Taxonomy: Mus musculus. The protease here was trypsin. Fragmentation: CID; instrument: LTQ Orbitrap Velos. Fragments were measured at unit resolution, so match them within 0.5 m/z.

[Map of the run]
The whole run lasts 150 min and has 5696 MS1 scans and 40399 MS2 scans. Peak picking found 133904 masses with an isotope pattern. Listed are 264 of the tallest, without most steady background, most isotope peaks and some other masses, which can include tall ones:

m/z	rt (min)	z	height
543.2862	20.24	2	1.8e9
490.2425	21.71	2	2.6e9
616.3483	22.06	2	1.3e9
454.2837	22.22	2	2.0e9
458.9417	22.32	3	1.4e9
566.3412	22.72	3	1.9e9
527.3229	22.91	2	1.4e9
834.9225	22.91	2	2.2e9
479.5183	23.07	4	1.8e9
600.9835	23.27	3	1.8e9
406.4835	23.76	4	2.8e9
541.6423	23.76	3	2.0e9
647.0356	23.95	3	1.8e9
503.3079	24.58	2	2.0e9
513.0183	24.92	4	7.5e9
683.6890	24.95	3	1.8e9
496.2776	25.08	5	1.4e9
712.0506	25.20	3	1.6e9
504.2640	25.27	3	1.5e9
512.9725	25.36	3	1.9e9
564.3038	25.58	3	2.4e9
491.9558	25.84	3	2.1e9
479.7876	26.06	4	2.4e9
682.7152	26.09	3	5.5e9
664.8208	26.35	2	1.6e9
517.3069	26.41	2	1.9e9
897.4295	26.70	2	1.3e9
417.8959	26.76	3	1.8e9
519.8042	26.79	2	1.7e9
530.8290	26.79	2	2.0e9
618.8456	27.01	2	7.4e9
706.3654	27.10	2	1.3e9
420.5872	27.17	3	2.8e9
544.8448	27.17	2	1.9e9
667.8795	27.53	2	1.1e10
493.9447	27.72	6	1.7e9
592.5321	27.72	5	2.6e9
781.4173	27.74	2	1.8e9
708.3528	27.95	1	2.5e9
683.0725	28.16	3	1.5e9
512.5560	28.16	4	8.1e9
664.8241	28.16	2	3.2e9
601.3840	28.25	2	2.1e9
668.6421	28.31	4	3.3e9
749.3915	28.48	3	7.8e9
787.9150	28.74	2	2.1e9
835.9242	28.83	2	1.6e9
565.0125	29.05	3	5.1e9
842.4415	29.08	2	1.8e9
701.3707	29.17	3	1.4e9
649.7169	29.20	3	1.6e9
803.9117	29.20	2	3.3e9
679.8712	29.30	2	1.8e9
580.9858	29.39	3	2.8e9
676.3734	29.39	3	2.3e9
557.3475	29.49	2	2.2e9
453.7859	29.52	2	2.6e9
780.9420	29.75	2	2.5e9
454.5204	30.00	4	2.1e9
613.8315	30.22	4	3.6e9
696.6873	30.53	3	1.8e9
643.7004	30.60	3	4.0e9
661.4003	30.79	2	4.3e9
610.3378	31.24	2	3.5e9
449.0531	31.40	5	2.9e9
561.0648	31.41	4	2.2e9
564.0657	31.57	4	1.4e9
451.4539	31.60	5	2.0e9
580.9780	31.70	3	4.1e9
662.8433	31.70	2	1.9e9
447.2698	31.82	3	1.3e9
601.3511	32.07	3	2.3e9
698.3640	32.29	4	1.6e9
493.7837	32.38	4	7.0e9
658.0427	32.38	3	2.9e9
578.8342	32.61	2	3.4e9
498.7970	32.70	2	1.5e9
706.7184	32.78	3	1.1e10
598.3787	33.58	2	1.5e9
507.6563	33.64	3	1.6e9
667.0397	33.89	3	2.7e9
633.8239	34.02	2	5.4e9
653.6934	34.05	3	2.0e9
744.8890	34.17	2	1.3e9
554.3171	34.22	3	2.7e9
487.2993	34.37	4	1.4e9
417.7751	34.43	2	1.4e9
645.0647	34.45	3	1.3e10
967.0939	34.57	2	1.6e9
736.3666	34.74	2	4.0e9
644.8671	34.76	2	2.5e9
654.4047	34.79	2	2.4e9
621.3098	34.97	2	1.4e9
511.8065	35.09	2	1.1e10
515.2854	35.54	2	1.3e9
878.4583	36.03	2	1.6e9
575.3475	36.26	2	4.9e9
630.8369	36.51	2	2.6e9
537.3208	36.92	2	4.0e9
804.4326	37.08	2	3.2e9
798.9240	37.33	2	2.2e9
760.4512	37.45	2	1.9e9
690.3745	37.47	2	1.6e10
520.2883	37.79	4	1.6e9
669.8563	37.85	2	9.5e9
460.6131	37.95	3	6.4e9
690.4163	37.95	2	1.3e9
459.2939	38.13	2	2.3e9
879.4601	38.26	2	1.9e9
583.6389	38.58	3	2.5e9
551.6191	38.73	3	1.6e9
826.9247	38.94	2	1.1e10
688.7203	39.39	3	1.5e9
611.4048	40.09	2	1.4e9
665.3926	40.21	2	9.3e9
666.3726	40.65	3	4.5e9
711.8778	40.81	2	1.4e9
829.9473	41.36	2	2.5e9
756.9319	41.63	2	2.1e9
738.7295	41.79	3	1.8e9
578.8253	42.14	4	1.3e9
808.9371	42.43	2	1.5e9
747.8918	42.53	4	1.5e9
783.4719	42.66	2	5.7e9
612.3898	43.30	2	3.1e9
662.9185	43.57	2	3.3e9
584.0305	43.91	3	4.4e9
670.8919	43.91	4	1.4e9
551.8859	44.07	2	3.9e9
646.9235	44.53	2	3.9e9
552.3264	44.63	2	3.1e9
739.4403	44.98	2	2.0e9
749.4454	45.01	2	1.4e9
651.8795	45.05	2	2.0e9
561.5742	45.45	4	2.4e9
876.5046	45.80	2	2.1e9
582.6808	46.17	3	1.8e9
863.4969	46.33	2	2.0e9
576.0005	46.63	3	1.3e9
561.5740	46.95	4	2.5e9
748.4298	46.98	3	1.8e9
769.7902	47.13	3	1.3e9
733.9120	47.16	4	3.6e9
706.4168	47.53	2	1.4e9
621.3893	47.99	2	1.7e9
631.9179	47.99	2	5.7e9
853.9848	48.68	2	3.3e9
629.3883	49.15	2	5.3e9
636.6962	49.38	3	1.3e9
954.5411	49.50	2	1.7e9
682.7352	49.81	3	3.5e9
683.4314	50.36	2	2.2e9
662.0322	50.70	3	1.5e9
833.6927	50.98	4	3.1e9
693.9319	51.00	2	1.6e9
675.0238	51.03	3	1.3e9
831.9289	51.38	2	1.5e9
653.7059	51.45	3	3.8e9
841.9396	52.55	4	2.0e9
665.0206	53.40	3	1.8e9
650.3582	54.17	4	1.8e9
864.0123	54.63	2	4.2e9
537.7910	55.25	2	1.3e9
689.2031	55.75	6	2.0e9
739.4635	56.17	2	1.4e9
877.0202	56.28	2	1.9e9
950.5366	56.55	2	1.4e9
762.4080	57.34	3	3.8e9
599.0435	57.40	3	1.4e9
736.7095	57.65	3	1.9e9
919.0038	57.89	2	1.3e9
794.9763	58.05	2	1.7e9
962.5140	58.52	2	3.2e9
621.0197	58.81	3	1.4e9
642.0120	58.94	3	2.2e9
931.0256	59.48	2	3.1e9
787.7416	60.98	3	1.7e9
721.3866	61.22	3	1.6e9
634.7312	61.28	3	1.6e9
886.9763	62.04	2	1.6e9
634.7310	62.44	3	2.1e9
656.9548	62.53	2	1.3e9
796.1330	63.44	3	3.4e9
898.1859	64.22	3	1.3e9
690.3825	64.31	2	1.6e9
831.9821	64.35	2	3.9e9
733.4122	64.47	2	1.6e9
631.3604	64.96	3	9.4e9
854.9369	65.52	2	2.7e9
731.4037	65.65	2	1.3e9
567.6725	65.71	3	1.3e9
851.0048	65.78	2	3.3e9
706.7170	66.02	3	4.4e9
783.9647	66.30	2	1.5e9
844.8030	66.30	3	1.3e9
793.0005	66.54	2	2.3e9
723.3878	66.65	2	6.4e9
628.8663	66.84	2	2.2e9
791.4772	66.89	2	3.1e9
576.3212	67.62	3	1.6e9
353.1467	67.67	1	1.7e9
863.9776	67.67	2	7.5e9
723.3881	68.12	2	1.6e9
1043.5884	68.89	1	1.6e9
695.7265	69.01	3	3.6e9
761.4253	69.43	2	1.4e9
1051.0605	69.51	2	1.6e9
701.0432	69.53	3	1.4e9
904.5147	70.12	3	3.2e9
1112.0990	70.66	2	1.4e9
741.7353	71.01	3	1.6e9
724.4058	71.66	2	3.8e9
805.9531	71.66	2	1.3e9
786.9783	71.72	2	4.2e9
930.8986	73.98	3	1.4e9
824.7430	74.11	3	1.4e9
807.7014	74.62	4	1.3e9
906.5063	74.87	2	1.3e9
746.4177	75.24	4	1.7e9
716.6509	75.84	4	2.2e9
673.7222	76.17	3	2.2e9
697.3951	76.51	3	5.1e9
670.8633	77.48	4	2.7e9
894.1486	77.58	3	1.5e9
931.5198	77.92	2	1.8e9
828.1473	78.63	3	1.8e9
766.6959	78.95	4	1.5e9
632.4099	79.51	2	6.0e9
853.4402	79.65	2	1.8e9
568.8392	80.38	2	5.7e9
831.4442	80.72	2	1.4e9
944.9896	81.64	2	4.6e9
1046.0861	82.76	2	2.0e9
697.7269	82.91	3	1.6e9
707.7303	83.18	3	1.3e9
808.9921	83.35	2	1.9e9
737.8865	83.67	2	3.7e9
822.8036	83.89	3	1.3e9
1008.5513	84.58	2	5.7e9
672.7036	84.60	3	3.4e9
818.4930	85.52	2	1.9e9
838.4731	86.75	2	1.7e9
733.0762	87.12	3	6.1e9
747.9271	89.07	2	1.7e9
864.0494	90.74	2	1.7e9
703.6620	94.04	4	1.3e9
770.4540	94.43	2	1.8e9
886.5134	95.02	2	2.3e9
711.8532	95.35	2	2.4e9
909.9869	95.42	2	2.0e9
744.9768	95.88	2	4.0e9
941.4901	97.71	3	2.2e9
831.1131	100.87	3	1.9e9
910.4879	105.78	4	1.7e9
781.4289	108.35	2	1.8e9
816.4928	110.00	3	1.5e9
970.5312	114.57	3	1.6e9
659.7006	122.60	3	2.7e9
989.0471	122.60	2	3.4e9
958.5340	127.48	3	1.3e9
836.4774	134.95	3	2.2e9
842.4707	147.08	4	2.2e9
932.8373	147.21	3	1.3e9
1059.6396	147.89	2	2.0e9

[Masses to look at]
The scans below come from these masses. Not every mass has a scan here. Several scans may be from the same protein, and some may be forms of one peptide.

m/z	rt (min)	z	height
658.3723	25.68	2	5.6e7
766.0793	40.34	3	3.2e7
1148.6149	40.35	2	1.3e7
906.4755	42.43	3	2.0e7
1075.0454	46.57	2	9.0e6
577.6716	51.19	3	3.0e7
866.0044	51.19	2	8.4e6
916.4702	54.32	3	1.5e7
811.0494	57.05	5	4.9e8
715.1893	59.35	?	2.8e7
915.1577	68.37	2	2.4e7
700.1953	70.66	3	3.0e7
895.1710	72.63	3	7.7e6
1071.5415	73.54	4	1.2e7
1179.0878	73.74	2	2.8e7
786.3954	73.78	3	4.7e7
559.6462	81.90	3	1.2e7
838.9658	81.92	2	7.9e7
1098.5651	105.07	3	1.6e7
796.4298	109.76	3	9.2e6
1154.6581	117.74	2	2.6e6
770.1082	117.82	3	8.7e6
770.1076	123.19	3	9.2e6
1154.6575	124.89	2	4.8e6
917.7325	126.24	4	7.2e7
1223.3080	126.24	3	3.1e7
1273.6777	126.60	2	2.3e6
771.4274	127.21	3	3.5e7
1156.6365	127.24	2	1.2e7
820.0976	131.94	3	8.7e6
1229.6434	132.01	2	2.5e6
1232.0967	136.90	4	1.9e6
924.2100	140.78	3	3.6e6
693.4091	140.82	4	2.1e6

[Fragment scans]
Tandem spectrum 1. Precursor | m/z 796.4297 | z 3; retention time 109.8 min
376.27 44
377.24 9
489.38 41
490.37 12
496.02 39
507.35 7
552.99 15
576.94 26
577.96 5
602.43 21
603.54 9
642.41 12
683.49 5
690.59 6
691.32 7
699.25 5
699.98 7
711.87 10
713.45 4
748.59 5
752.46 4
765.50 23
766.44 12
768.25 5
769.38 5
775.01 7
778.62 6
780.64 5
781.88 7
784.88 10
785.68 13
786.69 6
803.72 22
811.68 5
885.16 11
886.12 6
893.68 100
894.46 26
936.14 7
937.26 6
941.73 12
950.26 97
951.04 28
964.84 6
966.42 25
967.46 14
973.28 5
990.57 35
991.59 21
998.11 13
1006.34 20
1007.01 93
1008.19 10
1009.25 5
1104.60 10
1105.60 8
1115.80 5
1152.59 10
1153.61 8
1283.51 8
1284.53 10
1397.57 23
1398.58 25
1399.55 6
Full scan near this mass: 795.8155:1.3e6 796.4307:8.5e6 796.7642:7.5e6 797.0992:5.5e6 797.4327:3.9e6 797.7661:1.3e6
Peptide: [TMT6plex]-NYPNTFWMNPQYLIK[TMT6plex]
Confidence in the match: 0.99
Runners-up: n/a
Source protein: Calpain-2 catalytic subunit (Capn2, O08529)
Peak annotations:
893.68  y5+ or b12++
950.26  b13++
376.27  y1+
489.38  y2+
496.02  y6++
990.57  y6+
576.94  b7++
966.42  b6+
1397.57  b9+
765.50  y4+
602.43  y3+
991.59  y6+ iso1
1006.34  b14++
552.99  y7++
967.46  b6+ iso1
642.41  b8++
766.44  y4+ iso1
490.37  y2+ iso1
784.88  y10++
711.87  y9++
1152.59  b7+
1104.60  y7+
377.24  y1+ iso1
603.54  y3+ iso1
1105.60  y7+ iso1
1283.51  b8+
1153.61  b7+ iso1
507.35  b2+
699.25  b9++

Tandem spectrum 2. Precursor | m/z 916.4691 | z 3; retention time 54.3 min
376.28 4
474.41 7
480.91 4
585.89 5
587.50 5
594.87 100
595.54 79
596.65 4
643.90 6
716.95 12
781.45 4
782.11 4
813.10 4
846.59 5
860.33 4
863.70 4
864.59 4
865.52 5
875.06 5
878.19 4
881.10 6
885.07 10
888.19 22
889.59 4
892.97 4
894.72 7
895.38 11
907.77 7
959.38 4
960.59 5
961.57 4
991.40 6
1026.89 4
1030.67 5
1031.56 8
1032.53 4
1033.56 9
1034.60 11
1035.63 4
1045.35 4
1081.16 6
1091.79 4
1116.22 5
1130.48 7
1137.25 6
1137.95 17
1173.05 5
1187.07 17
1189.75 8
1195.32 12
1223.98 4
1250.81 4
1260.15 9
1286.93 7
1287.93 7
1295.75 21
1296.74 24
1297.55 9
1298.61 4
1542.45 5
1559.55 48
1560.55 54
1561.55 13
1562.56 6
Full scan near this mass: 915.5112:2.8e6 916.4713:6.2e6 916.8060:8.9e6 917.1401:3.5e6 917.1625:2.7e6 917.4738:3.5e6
Peptide: [TMT6plex]-EDLNC[Nethylmaleimide]QEEEDPMNK[TMT6plex]LK[TMT6plex]
Confidence in the match: 0.99
Runners-up: n/a
Source protein: Eukaryotic translation initiation factor 3 subunit G (Eif3g, Q9Z1D1)
Peak annotations:
594.87  y6++
1560.55  b10+ iso1
1559.55  b10+
1137.95  y14++
1195.32  y15++
716.95  y8++
474.41  b2+
1081.16  y13++
587.50  b3+
846.59  y3+
960.59  y4+
781.45  y9++
480.91  y4++
1091.79  y5+
376.28  y1+

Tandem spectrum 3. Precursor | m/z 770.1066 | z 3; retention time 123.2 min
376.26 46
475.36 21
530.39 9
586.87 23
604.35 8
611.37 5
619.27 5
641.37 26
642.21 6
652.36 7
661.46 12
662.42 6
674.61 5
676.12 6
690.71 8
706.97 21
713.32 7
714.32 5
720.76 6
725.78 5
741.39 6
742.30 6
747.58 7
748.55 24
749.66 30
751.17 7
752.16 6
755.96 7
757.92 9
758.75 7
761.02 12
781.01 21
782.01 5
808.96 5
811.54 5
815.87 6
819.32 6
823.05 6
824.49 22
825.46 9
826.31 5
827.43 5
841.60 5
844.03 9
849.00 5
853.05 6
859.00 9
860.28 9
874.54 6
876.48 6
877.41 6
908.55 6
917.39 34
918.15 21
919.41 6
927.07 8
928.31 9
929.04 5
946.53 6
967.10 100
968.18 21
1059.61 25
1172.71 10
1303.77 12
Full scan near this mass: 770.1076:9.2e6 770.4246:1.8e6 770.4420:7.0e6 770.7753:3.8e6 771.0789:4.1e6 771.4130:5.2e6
Peptide: [TMT6plex]-LALFNSAILMQESGEVK[TMT6plex]
Confidence in the match: 0.99
Runners-up: n/a
Source protein: Protein O-mannosyl-transferase TMTC3 (Tmtc3, Q8BRH0)
Peak annotations:
967.10  b16++
376.26  y1+
917.39  b15++
1059.61  b8+
748.55  y5+
586.87  b9++
824.49  b13++
475.36  y2+
781.01  b12++
1303.77  b10+
661.46  y4+
761.02  y12++
1172.71  b9+
530.39  b8++
844.03  b14-H2O++
604.35  y3+
652.36  b10++
946.53  b7+
853.05  b14++
662.42  y4+ iso1
908.55  b15-H2O++

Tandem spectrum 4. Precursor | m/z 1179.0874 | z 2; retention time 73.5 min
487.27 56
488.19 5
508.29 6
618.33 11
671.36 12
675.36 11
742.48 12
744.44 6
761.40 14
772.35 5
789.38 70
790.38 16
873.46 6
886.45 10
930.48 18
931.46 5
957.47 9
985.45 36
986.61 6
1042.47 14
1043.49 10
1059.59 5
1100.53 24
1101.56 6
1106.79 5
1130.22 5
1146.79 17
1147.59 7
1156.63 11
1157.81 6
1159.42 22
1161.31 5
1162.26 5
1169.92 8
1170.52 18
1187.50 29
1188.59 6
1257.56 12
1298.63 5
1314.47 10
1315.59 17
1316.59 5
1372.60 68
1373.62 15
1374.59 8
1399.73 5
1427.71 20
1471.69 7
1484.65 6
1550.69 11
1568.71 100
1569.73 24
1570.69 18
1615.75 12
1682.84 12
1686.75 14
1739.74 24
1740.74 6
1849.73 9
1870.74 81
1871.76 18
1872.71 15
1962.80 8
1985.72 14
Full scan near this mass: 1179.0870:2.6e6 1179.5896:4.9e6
Peptide: [TMT6plex]-AADMGNPVGQSGLGMAYLYGR
Confidence in the match: 0.99
Runners-up: n/a
Source protein: Protein sel-1 homolog 1 (Sel1l, Q9Z2G6)
Peak annotations:
1568.71  y15+
1870.74  y18+
789.38  b6+
1372.60  y13+
487.27  b3+
985.45  b8+
1187.50  y11+
1100.53  y10+
1739.74  y17+
1569.73  y15+ iso1
1427.71  b13+
930.48  y8+
1871.76  y18+ iso1
1315.59  y12+
790.38  b6+ iso1
1373.62  y13+ iso1
761.40  a6+
1686.75  b16+
1042.47  b9+
1985.72  y19+
1682.84  y16+
1615.75  b15+
671.36  y5+
742.48  y6+
1257.56  b11+
1550.69  y15-H2O+
618.33  b4+
675.36  b5+
886.45  b7+
1314.47  b12+
1043.49  y9+
957.47  a8+
1849.73  b17+
1962.80  b18+
1471.69  y14+
986.61  b8+ iso1
1101.56  y10+ iso1
1740.74  y17+ iso1
508.29  y4+
1188.59  y11+ iso1
873.46  y7+
1484.65  b14+
1399.73  a13+
1316.59  y12+ iso1
1298.63  y12-NH3+
772.35  b6-NH3+
488.19  b3+ iso1
931.46  y8+ iso1

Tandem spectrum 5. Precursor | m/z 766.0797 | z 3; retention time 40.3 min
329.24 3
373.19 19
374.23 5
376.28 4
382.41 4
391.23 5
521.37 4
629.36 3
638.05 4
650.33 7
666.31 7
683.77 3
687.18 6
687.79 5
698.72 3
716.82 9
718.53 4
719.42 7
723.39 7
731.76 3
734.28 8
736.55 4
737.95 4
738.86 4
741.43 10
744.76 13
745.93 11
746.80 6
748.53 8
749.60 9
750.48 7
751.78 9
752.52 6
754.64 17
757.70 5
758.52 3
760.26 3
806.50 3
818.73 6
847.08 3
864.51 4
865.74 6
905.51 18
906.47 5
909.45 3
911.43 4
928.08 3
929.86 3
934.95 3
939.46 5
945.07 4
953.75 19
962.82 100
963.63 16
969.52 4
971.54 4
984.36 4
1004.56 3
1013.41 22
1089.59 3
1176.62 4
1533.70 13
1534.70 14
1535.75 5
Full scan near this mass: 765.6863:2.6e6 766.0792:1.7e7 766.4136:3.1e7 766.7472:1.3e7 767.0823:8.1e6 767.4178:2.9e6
Peptide: [TMT6plex]-FSVSPASPSSQQTPPPVTPR
Confidence in the match: 0.90
Runners-up: n/a
Source protein: Dedicator of cytokinesis protein 1 (Dock1, Q8BUR4)
Peak annotations:
962.82  b17++
1013.41  b18++
953.75  b17-H2O++
373.19  y3+
905.51  b7+
1534.70  b13+ iso1
1533.70  b13+
716.82  b12++
650.33  b4+
719.42  a5+
666.31  y6+
906.47  b7+ iso1
374.23  y3+ iso1
864.51  y8+
1176.62  b10+
1089.59  b9+

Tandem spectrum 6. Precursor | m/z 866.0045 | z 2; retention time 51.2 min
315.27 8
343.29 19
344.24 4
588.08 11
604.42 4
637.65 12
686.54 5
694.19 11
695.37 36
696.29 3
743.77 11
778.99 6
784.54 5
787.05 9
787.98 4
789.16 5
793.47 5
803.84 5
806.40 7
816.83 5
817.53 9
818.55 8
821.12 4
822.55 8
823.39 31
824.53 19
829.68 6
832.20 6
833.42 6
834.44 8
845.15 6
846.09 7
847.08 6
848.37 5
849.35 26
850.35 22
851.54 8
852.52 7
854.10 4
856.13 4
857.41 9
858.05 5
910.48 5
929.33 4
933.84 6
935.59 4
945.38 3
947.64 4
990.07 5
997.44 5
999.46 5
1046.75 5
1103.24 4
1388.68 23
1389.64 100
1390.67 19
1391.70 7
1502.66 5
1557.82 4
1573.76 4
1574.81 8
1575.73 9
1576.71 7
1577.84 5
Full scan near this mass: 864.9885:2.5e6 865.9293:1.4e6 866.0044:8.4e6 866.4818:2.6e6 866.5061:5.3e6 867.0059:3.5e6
Peptide: [TMT6plex]-LPC[Nethylmaleimide]QLHQVIVAR
Confidence in the match: 0.99
Runners-up: n/a
Source protein: Calpain-2 catalytic subunit (Capn2, O08529)
Peak annotations:
695.37  y11++
1388.68  y11+
343.29  b1+
588.08  b7++
743.77  b10++
694.19  b9++
822.55  y7+
315.27  a1+
935.59  y8+

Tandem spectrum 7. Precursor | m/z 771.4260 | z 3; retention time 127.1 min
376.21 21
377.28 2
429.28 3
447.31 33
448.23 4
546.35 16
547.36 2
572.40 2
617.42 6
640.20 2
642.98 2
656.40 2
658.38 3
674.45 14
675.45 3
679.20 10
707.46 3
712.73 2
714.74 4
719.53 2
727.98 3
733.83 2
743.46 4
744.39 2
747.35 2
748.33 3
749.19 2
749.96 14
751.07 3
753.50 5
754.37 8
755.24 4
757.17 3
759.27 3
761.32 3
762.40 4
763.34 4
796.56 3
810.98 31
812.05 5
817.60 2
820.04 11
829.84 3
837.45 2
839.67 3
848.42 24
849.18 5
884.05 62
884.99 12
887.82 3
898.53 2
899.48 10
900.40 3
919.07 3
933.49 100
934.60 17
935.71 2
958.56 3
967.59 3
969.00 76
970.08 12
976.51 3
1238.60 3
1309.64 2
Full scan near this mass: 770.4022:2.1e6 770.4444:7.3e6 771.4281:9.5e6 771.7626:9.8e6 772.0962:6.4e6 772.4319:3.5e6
Peptide: [TMT6plex]-DLNC[Nethylmaleimide]VPEIADTLGAVAK[TMT6plex]
Confidence in the match: 0.99
Runners-up: n/a
Source protein: Protein arginine N-methyltransferase 5 (Prmt5, Q8CIG8)
Peak annotations:
933.49  b15++
969.00  b16++
884.05  b14++
447.31  y2+
810.98  b12-H2O++
848.42  b13++
376.21  y1+
546.35  y3+
674.45  y5+
820.04  b12++
899.48  b5+
617.42  y4+
763.34  b11++
448.23  y2+ iso1
757.17  y13++
1238.60  b8+
429.28  y2-H2O+
900.40  b5+ iso1
675.45  y5+ iso1
707.46  y12++
1309.64  b9+
656.40  y5-H2O+
547.36  y3+ iso1
377.28  y1+ iso1
572.40  b3+

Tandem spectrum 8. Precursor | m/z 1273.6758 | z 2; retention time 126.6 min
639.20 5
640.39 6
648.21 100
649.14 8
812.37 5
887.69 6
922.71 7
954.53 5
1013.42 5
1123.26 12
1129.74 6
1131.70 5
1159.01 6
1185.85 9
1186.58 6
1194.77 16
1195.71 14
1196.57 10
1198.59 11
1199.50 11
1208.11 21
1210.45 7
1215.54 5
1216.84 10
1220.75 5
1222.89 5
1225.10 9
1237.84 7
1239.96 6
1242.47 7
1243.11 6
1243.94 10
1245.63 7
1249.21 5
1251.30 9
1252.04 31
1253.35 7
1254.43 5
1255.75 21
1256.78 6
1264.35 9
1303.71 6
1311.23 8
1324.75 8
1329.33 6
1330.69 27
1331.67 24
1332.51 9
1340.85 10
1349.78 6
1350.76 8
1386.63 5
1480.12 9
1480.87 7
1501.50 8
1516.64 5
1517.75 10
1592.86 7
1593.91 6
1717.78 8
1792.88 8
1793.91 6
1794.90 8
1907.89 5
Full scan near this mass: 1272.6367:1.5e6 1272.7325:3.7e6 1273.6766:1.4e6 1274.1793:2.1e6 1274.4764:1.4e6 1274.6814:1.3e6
Peptide: unknown

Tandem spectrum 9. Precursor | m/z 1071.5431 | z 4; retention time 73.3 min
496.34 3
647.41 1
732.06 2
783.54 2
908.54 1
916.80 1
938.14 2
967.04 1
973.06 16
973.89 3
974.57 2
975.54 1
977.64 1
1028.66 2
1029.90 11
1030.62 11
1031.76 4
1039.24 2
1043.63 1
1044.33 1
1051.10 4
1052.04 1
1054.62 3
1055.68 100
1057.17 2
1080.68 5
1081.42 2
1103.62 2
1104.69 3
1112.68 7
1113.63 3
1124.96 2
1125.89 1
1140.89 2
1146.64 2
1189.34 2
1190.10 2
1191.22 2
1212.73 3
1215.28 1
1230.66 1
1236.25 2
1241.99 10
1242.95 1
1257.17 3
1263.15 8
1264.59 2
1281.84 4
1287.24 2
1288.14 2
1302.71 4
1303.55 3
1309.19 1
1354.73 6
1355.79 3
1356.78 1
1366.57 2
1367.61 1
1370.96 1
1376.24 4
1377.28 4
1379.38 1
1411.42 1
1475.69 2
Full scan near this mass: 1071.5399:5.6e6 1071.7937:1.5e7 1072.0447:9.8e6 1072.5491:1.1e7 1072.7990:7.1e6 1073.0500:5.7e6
Peptide: [TMT6plex]-EHPWEVM[Oxidation]PDLYFYRDPEEIEK[TMT6plex]EEQAAAEK[TMT6plex] selected as M+1
Confidence in the match: 0.80
Runners-up: [TMT6plex]-EHPWEVMP[Oxidation]DLYFYRDPEEIEK[TMT6plex]EEQAAAEK[TMT6plex] selected as M+1, 0.15
Source protein: Small ribosomal subunit protein uS2 (Rpsa, P14206)
Peak annotations (best match):
973.06  y20+++
1029.90  y14++
1263.15  y27+++
1112.68  b15++
496.34  b2+
1104.69  y8+

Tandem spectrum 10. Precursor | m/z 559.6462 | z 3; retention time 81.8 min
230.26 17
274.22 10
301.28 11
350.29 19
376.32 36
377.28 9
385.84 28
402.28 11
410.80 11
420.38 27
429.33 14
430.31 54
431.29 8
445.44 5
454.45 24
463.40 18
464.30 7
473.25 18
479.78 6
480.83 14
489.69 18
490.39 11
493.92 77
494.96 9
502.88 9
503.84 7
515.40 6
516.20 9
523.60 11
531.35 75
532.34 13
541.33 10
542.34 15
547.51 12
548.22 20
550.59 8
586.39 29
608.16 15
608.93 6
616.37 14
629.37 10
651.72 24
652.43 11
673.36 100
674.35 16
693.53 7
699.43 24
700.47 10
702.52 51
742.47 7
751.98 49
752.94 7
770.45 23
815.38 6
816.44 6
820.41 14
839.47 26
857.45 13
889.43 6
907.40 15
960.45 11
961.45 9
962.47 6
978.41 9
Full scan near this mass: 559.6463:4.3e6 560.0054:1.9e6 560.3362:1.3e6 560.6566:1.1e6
Peptide: [TMT6plex]-ENLLASFGDNIVR
Confidence in the match: 0.99
Runners-up: n/a
Source protein: JmjC domain-containing protein 8 (Jmjd8, Q3TA59)
Peak annotations:
673.36  y6+
493.92  b7-H2O++
531.35  b8++
702.52  b11++
751.98  b12++
586.39  b3+
420.38  b6-H2O++
839.47  b6-H2O+
699.43  b4+
454.45  y8++
770.45  b5+
473.25  b2+
489.69  y9++
674.35  y6+ iso1
907.40  y8+
820.41  y7+
616.37  y5+
429.33  b6++
857.45  b6+
410.80  y7++
700.47  b4+ iso1
274.22  y2+
502.88  b7++
978.41  y9+
742.47  a5+
693.53  b11-H2O++
889.43  y8-H2O+

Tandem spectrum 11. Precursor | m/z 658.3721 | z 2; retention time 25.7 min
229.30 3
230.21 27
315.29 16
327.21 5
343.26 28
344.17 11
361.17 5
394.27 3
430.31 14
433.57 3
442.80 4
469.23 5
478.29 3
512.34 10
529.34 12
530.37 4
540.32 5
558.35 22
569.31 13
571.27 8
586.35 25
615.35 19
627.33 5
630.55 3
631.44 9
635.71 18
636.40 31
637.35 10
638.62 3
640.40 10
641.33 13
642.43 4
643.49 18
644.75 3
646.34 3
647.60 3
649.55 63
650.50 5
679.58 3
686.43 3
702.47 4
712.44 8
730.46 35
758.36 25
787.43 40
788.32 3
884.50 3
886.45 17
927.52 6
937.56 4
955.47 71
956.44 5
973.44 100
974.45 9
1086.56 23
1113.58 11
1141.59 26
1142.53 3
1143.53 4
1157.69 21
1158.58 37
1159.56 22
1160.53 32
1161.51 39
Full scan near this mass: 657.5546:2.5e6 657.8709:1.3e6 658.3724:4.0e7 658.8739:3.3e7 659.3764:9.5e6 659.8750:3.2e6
Peptide: [TMT6plex]-LSQTAGPAWR
Confidence in the match: 0.99
Runners-up: n/a
Source protein: Alpha-ketoglutarate-dependent dioxygenase alkB homolog 3 (Alkbh3, Q8K1E6)
Peak annotations:
973.44  y9+
955.47  b8+
649.55  parent-H2O++
787.43  b6+
730.46  b5+
343.26  b1+
1141.59  b9+
758.36  y7+
586.35  y5+
558.35  b3+
886.45  y8+
315.29  a1+
430.31  b2+
641.33  b4-H2O+
569.31  y5-NH3+
529.34  y4+
1113.58  a9+
640.40  y6-NH3+
512.34  y4-NH3+
631.44  a4+
974.45  y9+ iso1
712.44  b5-H2O+
927.52  a8+
361.17  y2+
540.32  b3-H2O+
702.47  a5+
937.56  b8-H2O+
788.32  b6+ iso1
884.50  b7+
1142.53  b9+ iso1

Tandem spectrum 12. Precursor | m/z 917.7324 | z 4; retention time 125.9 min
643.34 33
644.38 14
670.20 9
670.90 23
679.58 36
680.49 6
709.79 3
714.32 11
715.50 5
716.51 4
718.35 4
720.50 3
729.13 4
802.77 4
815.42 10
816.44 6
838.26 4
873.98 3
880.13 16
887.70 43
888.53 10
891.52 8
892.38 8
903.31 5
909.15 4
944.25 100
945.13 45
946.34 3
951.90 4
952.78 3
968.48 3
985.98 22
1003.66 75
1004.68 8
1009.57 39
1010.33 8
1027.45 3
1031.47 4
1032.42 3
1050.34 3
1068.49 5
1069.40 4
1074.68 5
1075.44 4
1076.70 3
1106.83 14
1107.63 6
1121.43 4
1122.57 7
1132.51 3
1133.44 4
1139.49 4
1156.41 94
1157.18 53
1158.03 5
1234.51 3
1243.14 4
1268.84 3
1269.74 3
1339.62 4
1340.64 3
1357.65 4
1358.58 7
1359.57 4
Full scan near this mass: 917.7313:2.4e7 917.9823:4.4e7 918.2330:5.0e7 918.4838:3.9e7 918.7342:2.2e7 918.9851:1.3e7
Peptide: [TMT6plex]-VTVEPSPELHVWAVLPC[Nethylmaleimide]VPQTSETAPLEER
Confidence in the match: 0.90
Runners-up: n/a
Source protein: Iron-sulfur cluster assembly factor IBA57, mitochondrial (Iba57, Q8CAK1)
Peak annotations:
944.25  b15++ or y8+
1156.41  b18++
887.70  b14++
679.58  y12++
643.34  y5+
644.38  y5+ iso1
1106.83  b17++
714.32  y6+
815.42  y7+
891.52  y15++
816.44  y7+ iso1
1068.49  b8+
715.50  y6+ iso1
1357.65  y12+
1031.47  y9+
1069.40  b8+ iso1
1339.62  y12-H2O+
1032.42  y9+ iso1
1268.84  b20++
1132.51  y10+

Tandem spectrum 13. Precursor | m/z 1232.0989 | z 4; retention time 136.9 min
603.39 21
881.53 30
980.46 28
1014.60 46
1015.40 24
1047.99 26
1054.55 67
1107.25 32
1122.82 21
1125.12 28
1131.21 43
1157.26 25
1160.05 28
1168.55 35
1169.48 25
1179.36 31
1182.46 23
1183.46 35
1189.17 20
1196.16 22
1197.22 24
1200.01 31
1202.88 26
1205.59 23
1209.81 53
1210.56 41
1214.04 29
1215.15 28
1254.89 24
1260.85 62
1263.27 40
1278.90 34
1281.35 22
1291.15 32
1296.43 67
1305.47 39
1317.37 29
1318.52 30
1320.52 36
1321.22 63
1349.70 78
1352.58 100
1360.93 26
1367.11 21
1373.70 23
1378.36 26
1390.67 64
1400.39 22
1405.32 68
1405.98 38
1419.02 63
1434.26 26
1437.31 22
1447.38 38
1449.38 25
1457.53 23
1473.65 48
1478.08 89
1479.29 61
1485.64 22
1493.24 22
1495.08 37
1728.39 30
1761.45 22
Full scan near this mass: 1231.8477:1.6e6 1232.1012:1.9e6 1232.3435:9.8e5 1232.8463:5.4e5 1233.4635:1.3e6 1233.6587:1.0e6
Peptide: unknown

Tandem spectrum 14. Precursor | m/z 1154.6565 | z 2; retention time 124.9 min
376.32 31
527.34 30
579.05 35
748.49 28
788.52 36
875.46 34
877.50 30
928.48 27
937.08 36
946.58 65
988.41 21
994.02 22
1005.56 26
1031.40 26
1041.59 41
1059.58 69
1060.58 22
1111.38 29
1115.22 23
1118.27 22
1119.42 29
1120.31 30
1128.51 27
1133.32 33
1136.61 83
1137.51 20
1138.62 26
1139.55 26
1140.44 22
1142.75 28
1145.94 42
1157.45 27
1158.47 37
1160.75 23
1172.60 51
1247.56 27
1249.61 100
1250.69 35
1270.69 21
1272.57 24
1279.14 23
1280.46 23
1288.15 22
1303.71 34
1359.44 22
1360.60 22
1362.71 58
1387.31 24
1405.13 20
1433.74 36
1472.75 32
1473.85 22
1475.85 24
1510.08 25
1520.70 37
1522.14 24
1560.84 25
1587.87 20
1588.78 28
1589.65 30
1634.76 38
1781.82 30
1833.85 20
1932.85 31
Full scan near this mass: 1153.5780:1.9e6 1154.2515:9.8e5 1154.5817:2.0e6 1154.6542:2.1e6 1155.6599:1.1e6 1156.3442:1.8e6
Same neutral mass as scan 3, in a different charge state, but 2 min later. The peaks in common include that scan's b7+, b8+, b9+, b10+, y1+ and y5+.
Peptide: [TMT6plex]-LALFNSAILMQESGEVK[TMT6plex]
Confidence in the match: 0.99
Runners-up: n/a
Source protein: Protein O-mannosyl-transferase TMTC3 (Tmtc3, Q8BRH0)
Peak annotations:
1249.61  y9+
1136.61  y8+
1059.58  b8+
946.58  b7+
1362.71  y10+
1172.60  b9+
1145.94  parent-H2O++
1041.59  b8-H2O+
1634.76  y13+
1520.70  y12+
1433.74  y11+
788.52  b5+
1250.69  y9+ iso1
1303.71  b10+
875.46  b6+
376.32  y1+
1932.85  b16+
877.50  y6+
527.34  b3+
1781.82  y14+
1119.42  y8-NH3+
748.49  y5+
928.48  b7-H2O+
1005.56  y7+
1560.84  b12+
1060.58  b8+ iso1
988.41  y7-NH3+
1833.85  b15+
1137.51  y8+ iso1

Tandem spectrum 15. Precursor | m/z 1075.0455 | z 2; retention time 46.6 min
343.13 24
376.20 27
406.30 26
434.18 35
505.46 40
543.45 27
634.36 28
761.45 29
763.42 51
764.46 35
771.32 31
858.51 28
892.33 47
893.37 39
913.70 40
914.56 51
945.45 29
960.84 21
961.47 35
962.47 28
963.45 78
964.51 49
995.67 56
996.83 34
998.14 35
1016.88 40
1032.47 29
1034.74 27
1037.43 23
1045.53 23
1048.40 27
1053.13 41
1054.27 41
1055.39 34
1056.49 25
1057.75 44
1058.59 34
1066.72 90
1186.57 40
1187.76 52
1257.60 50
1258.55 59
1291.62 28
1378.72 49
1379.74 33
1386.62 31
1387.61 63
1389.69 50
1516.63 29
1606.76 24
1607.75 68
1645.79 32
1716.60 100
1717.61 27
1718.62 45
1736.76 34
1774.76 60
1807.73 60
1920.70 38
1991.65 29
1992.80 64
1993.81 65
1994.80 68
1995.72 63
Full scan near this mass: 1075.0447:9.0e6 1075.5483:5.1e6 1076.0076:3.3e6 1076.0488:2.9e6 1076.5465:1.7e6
Peptide: [TMT6plex]-IAEC[Nethylmaleimide]SSQLAEEEEK[TMT6plex]
Confidence in the match: 0.99
Runners-up: n/a
Source protein: Myosin-10 (Myh10, Q61879)
Peak annotations:
963.45  y6+
763.42  y4+
1257.60  b9+
1378.72  y10+
964.51  y6+ iso1
892.33  y5+
505.46  y2+
1186.57  b8+
1379.74  y10+ iso1
1386.62  b10+
771.32  b4+
945.45  b6+
858.51  b5+
1291.62  y9+
634.36  y3+
376.20  y1+
543.45  b3+
343.13  b1+
1606.76  y11+
1045.53  a7+

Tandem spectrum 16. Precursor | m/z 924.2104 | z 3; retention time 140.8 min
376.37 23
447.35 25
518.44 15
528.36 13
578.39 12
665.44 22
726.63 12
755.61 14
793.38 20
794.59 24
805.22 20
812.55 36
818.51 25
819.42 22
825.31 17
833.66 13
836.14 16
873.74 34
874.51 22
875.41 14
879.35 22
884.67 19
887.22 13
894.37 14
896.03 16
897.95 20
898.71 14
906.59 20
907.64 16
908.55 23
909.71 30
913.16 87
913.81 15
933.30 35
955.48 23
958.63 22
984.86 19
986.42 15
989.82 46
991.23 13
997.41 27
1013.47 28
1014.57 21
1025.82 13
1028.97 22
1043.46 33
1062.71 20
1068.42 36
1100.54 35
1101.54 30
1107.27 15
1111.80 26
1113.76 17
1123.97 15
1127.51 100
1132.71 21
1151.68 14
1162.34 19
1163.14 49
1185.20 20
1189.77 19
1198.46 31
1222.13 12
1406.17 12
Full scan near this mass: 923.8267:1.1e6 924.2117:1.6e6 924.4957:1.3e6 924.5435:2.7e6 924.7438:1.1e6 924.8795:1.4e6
Peptide: [TMT6plex]-AQVPQFLSPQVQAQLLQFAAK[TMT6plex]
Confidence in the match: 0.90
Runners-up: n/a
Source protein: Trinucleotide repeat-containing gene 6C protein (Tnrc6c, Q3UHC0)
Peak annotations:
1127.51  b18++
1163.14  b19++
989.82  b16++
812.55  b13++
1100.54  b8+
933.30  b15++
1198.46  b20++
1101.54  b8+ iso1
1013.47  b7+
447.35  y2+
376.37  y1+
879.35  y14++
665.44  y4+
1014.57  b7+ iso1
906.59  y6+
793.38  y5+
836.14  y13++
518.44  y3+
528.36  b3+

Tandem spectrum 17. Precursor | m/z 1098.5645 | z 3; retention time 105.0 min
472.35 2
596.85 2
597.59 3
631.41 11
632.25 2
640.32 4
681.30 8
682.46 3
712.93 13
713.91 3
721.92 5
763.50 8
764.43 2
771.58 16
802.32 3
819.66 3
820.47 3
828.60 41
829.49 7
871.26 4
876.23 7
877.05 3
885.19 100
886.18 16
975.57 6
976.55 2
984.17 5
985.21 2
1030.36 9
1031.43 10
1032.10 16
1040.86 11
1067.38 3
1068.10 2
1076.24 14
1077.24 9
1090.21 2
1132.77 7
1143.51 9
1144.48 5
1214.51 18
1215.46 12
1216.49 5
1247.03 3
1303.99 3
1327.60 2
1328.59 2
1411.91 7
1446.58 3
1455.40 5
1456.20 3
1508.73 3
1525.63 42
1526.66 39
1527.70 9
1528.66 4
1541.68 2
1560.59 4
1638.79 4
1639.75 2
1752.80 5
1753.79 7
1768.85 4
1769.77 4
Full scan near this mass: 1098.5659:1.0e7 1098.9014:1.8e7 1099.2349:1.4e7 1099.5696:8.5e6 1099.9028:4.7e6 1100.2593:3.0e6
Peptide: [TMT6plex]-ADHQPLTEASYVNLPTIALC[Nethylmaleimide]NTDSPLR
Confidence in the match: 0.99
Runners-up: n/a
Source protein: Small ribosomal subunit protein uS2 (Rpsa, P14206)
Peak annotations:
885.19  b14++
1525.63  y13+
828.60  b13++
1526.66  y13+ iso1
1214.51  y10+
771.58  b12++
1076.24  b18++
712.93  b11-H2O++
1215.46  y10+ iso1
1040.86  b17++
631.41  b10-H2O++
1031.43  b17-H2O++
1030.36  y8+
1143.51  y9+
681.30  b4+
763.50  y13++
1132.77  b19++
1753.79  y15+ iso1
721.92  b11++
1144.48  y9+ iso1
1455.40  b24++
1752.80  y15+
984.17  b16++
1768.85  b14+
1769.77  b14+ iso1
640.32  b10++
1638.79  y14+
802.32  y7+
682.46  b4+ iso1
1508.73  y13-NH3+
1639.75  y14+ iso1
1327.60  y11+
472.35  y4+
1541.68  b12+
596.85  b9++
1328.59  y11+ iso1

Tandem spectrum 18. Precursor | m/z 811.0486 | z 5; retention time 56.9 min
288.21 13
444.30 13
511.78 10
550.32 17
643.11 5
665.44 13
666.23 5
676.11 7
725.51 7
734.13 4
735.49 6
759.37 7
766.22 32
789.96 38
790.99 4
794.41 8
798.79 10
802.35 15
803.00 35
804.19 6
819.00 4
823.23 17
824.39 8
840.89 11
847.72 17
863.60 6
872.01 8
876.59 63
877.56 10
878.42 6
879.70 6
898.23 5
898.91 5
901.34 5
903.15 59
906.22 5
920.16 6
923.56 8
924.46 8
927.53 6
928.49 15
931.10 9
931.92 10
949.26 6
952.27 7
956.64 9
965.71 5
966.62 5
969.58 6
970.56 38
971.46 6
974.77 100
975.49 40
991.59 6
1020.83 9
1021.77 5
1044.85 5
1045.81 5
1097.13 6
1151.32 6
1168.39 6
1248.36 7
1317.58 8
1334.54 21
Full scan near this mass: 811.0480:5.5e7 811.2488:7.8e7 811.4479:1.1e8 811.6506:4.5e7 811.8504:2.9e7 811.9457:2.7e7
Peptide: none found

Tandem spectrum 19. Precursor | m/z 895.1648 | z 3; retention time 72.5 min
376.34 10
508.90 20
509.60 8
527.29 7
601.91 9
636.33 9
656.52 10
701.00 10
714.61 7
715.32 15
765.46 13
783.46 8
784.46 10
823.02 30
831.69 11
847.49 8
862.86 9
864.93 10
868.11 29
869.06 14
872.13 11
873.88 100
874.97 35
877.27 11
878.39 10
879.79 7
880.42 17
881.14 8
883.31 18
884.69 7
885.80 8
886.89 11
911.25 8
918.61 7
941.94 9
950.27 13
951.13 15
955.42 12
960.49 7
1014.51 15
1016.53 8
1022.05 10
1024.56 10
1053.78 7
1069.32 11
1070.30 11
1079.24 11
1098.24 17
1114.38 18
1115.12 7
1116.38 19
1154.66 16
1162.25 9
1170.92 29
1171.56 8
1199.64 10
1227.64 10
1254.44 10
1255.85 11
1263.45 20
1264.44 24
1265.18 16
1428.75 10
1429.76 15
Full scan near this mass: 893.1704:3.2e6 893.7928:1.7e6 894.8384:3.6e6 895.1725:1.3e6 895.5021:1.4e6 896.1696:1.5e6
Peptide: [TMT6plex]-MK[TMT6plex]IPETLEEDQQFM[Oxidation]LK[TMT6plex]
Confidence in the match: 0.99
Runners-up: n/a
Source protein: Translocation protein SEC63 homolog (Sec63, Q8VHE0)
Peak annotations:
823.02  b10++
1098.24  b14++
1154.66  y7+
951.13  b12++
765.46  b9++ or y4-H2O+
886.89  b11++
831.69  b3+
376.34  y1+
1024.56  b13++
701.00  b8++
636.33  y3+
1162.25  y15++
783.46  y4+

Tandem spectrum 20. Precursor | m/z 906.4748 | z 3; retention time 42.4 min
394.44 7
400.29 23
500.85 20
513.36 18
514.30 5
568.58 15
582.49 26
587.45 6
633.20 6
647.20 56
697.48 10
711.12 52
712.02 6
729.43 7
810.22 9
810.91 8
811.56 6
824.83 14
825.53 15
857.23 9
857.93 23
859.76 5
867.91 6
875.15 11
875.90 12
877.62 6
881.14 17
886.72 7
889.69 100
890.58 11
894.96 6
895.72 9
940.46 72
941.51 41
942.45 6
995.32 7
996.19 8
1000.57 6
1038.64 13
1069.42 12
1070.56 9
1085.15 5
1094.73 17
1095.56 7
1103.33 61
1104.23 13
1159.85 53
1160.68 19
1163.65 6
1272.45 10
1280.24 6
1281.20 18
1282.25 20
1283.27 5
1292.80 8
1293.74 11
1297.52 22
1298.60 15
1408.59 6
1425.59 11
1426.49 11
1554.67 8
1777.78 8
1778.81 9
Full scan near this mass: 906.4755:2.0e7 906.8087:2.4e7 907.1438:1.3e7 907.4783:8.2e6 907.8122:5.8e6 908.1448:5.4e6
Peptide: [TMT6plex]-K[TMT6plex]LSVNYEQC[Nethylmaleimide]EPNSELPQR
Confidence in the match: 0.99
Runners-up: n/a
Source protein: Interferon-induced, double-stranded RNA-activated protein kinase (Eif2ak2, Q03963)
Peak annotations:
889.69  b10++
940.46  y8+
1103.33  b14++
647.20  b7++
1159.85  b15++
711.12  b8++
941.51  y8+ iso1
582.49  b6++
400.29  y3+
1297.52  y10+
500.85  b5++
513.36  y4+
1298.60  y10+ iso1
824.83  b9++
1038.64  b13++
1069.42  y9+
1425.59  y11+
1426.49  y11+ iso1
1272.45  b17++
1070.56  y9+ iso1
1778.81  b10+ iso1
1554.67  y12+
1292.80  b7+
1777.78  b10+
729.43  y6+
394.44  b3++
886.72  b4+
995.32  b12++
1163.65  b6+
587.45  b1+
1408.59  y11-NH3+
514.30  y4+ iso1
859.76  y13++

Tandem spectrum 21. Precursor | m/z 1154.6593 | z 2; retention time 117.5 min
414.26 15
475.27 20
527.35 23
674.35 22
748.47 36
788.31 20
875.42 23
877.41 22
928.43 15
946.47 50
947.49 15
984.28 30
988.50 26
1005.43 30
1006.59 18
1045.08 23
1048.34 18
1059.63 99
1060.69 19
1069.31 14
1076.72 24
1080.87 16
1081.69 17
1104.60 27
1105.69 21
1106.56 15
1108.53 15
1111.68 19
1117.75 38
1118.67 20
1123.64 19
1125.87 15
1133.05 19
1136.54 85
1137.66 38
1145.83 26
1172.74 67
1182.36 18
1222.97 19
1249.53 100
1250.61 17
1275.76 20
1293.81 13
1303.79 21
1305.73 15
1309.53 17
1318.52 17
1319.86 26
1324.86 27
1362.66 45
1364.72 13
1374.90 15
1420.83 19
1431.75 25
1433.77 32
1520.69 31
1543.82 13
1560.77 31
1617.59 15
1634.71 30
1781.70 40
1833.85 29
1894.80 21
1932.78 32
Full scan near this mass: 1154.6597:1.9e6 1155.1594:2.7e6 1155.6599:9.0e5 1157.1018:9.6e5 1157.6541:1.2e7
The same precursor as scan 14, but 7 min earlier. Shared peaks include scan 14's y7+, y8+, y9+, y10+, y11+, y12+, y13+ and y14+.
Peptide: [TMT6plex]-LALFNSAILMQESGEVK[TMT6plex]
Confidence in the match: 0.99
Runners-up: n/a
Source protein: Protein O-mannosyl-transferase TMTC3 (Tmtc3, Q8BRH0)
Peak annotations:
1249.53  y9+
1059.63  b8+
1136.54  y8+
1172.74  b9+
946.47  b7+
1362.66  y10+
1781.70  y14+
1137.66  y8+ iso1
748.47  y5+
1433.77  y11+
1520.69  y12+
1560.77  b12+
1634.71  y13+
1005.43  y7+
1833.85  b15+
1145.83  parent-H2O++
988.50  y7-NH3+
1431.75  b11+
527.35  b3+
875.42  b6+
877.41  y6+
674.35  b4+
1303.79  b10+
1894.80  y15+
788.31  b5+
475.27  y2+
1060.69  b8+ iso1
1006.59  y7+ iso1
1250.61  y9+ iso1
947.49  b7+ iso1
414.26  b2+
928.43  b7-H2O+
1543.82  b12-NH3+

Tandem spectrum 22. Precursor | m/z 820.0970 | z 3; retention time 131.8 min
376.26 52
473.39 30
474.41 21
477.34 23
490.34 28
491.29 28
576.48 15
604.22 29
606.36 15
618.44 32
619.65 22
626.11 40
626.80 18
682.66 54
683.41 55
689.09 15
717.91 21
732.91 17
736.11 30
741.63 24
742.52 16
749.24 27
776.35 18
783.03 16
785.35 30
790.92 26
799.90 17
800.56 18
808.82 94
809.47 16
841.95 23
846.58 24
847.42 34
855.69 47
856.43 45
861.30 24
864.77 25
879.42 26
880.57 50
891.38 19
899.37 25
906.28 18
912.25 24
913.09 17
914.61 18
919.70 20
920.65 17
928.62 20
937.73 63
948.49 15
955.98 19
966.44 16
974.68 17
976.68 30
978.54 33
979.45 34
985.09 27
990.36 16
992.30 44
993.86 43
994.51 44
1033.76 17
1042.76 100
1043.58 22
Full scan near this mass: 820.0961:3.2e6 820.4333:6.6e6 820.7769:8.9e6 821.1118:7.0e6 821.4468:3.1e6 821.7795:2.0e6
Peptide: [TMT6plex]-NVYPFDWVIMNTMQNK[TMT6plex]
Confidence in the match: 0.90
Runners-up: n/a
Source protein: Dedicator of cytokinesis protein 1 (Dock1, Q8BUR4)
Peak annotations:
682.66  b9++
376.26  y1+
855.69  b12++
626.11  b8++
618.44  y3+
490.34  y2+
985.09  b14++
749.24  y4+
606.36  b3+
948.49  b6-NH3+

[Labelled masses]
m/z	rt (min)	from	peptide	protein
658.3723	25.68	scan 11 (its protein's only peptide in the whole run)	[TMT6plex]-LSQTAGPAWR	Alkbh3 (rests on one peptide)
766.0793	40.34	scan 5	[TMT6plex]-FSVSPASPSSQQTPPPVTPR	Dock1
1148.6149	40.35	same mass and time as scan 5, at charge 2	[TMT6plex]-FSVSPASPSSQQTPPPVTPR	Dock1
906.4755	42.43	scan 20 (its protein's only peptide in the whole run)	[TMT6plex]-K[TMT6plex]LSVNYEQC[Nethylmaleimide]EPNSELPQR	Eif2ak2 (rests on one peptide)
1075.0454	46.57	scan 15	[TMT6plex]-IAEC[Nethylmaleimide]SSQLAEEEEK[TMT6plex]	Myh10
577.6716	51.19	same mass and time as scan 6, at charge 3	[TMT6plex]-LPC[Nethylmaleimide]QLHQVIVAR	Capn2
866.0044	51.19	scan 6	[TMT6plex]-LPC[Nethylmaleimide]QLHQVIVAR	Capn2
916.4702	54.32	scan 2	[TMT6plex]-EDLNC[Nethylmaleimide]QEEEDPMNK[TMT6plex]LK[TMT6plex]	Eif3g
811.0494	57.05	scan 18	unknown	-
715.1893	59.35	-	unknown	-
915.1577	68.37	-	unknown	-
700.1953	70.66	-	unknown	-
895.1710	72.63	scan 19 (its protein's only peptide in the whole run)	[TMT6plex]-MK[TMT6plex]IPETLEEDQQFM[Oxidation]LK[TMT6plex]	Sec63 (rests on one peptide)
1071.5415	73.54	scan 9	[TMT6plex]-EHPWEVM[Oxidation]PDLYFYRDPEEIEK[TMT6plex]EEQAAAEK[TMT6plex] selected as M+1 (site uncertain)	Rpsa
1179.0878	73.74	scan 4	[TMT6plex]-AADMGNPVGQSGLGMAYLYGR	Sel1l
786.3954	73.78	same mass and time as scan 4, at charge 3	[TMT6plex]-AADMGNPVGQSGLGMAYLYGR	Sel1l
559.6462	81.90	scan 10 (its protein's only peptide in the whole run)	[TMT6plex]-ENLLASFGDNIVR	Jmjd8 (rests on one peptide)
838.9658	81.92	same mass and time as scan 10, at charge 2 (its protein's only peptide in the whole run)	[TMT6plex]-ENLLASFGDNIVR	Jmjd8 (rests on one peptide)
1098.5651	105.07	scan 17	[TMT6plex]-ADHQPLTEASYVNLPTIALC[Nethylmaleimide]NTDSPLR	Rpsa
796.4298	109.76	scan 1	[TMT6plex]-NYPNTFWMNPQYLIK[TMT6plex]	Capn2
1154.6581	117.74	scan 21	[TMT6plex]-LALFNSAILMQESGEVK[TMT6plex]	Tmtc3
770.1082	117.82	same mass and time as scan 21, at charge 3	[TMT6plex]-LALFNSAILMQESGEVK[TMT6plex]	Tmtc3
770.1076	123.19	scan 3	[TMT6plex]-LALFNSAILMQESGEVK[TMT6plex]	Tmtc3
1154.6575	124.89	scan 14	[TMT6plex]-LALFNSAILMQESGEVK[TMT6plex]	Tmtc3
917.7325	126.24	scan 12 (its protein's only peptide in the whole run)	[TMT6plex]-VTVEPSPELHVWAVLPC[Nethylmaleimide]VPQTSETAPLEER	Iba57 (rests on one peptide)
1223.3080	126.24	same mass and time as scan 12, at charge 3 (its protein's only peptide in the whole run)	[TMT6plex]-VTVEPSPELHVWAVLPC[Nethylmaleimide]VPQTSETAPLEER	Iba57 (rests on one peptide)
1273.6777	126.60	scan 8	unknown	-
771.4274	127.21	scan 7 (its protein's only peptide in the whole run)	[TMT6plex]-DLNC[Nethylmaleimide]VPEIADTLGAVAK[TMT6plex]	Prmt5 (rests on one peptide)
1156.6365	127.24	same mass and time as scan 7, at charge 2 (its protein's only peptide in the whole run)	[TMT6plex]-DLNC[Nethylmaleimide]VPEIADTLGAVAK[TMT6plex]	Prmt5 (rests on one peptide)
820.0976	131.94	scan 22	[TMT6plex]-NVYPFDWVIMNTMQNK[TMT6plex]	Dock1
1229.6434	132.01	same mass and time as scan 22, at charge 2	[TMT6plex]-NVYPFDWVIMNTMQNK[TMT6plex]	Dock1
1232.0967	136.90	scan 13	unknown	-
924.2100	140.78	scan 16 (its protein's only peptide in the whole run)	[TMT6plex]-AQVPQFLSPQVQAQLLQFAAK[TMT6plex]	Tnrc6c (rests on one peptide)
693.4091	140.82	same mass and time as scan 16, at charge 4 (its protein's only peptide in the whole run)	[TMT6plex]-AQVPQFLSPQVQAQLLQFAAK[TMT6plex]	Tnrc6c (rests on one peptide)

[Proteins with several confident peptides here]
- Scans 1 and 6: 2 peptides of Calpain-2 catalytic subunit (Capn2, O08529). These scans cover residues 376-390 and 638-649 of its 700 residues.
- Scans 5 and 22: 2 peptides of Dedicator of cytokinesis protein 1 (Dock1, Q8BUR4). These scans cover residues 979-994 and 1755-1774 of its 1865 residues.
- Scans 9 and 17: 2 peptides of Small ribosomal subunit protein uS2 (Rpsa, P14206). These scans cover residues 129-155 and 192-220 of its 295 residues.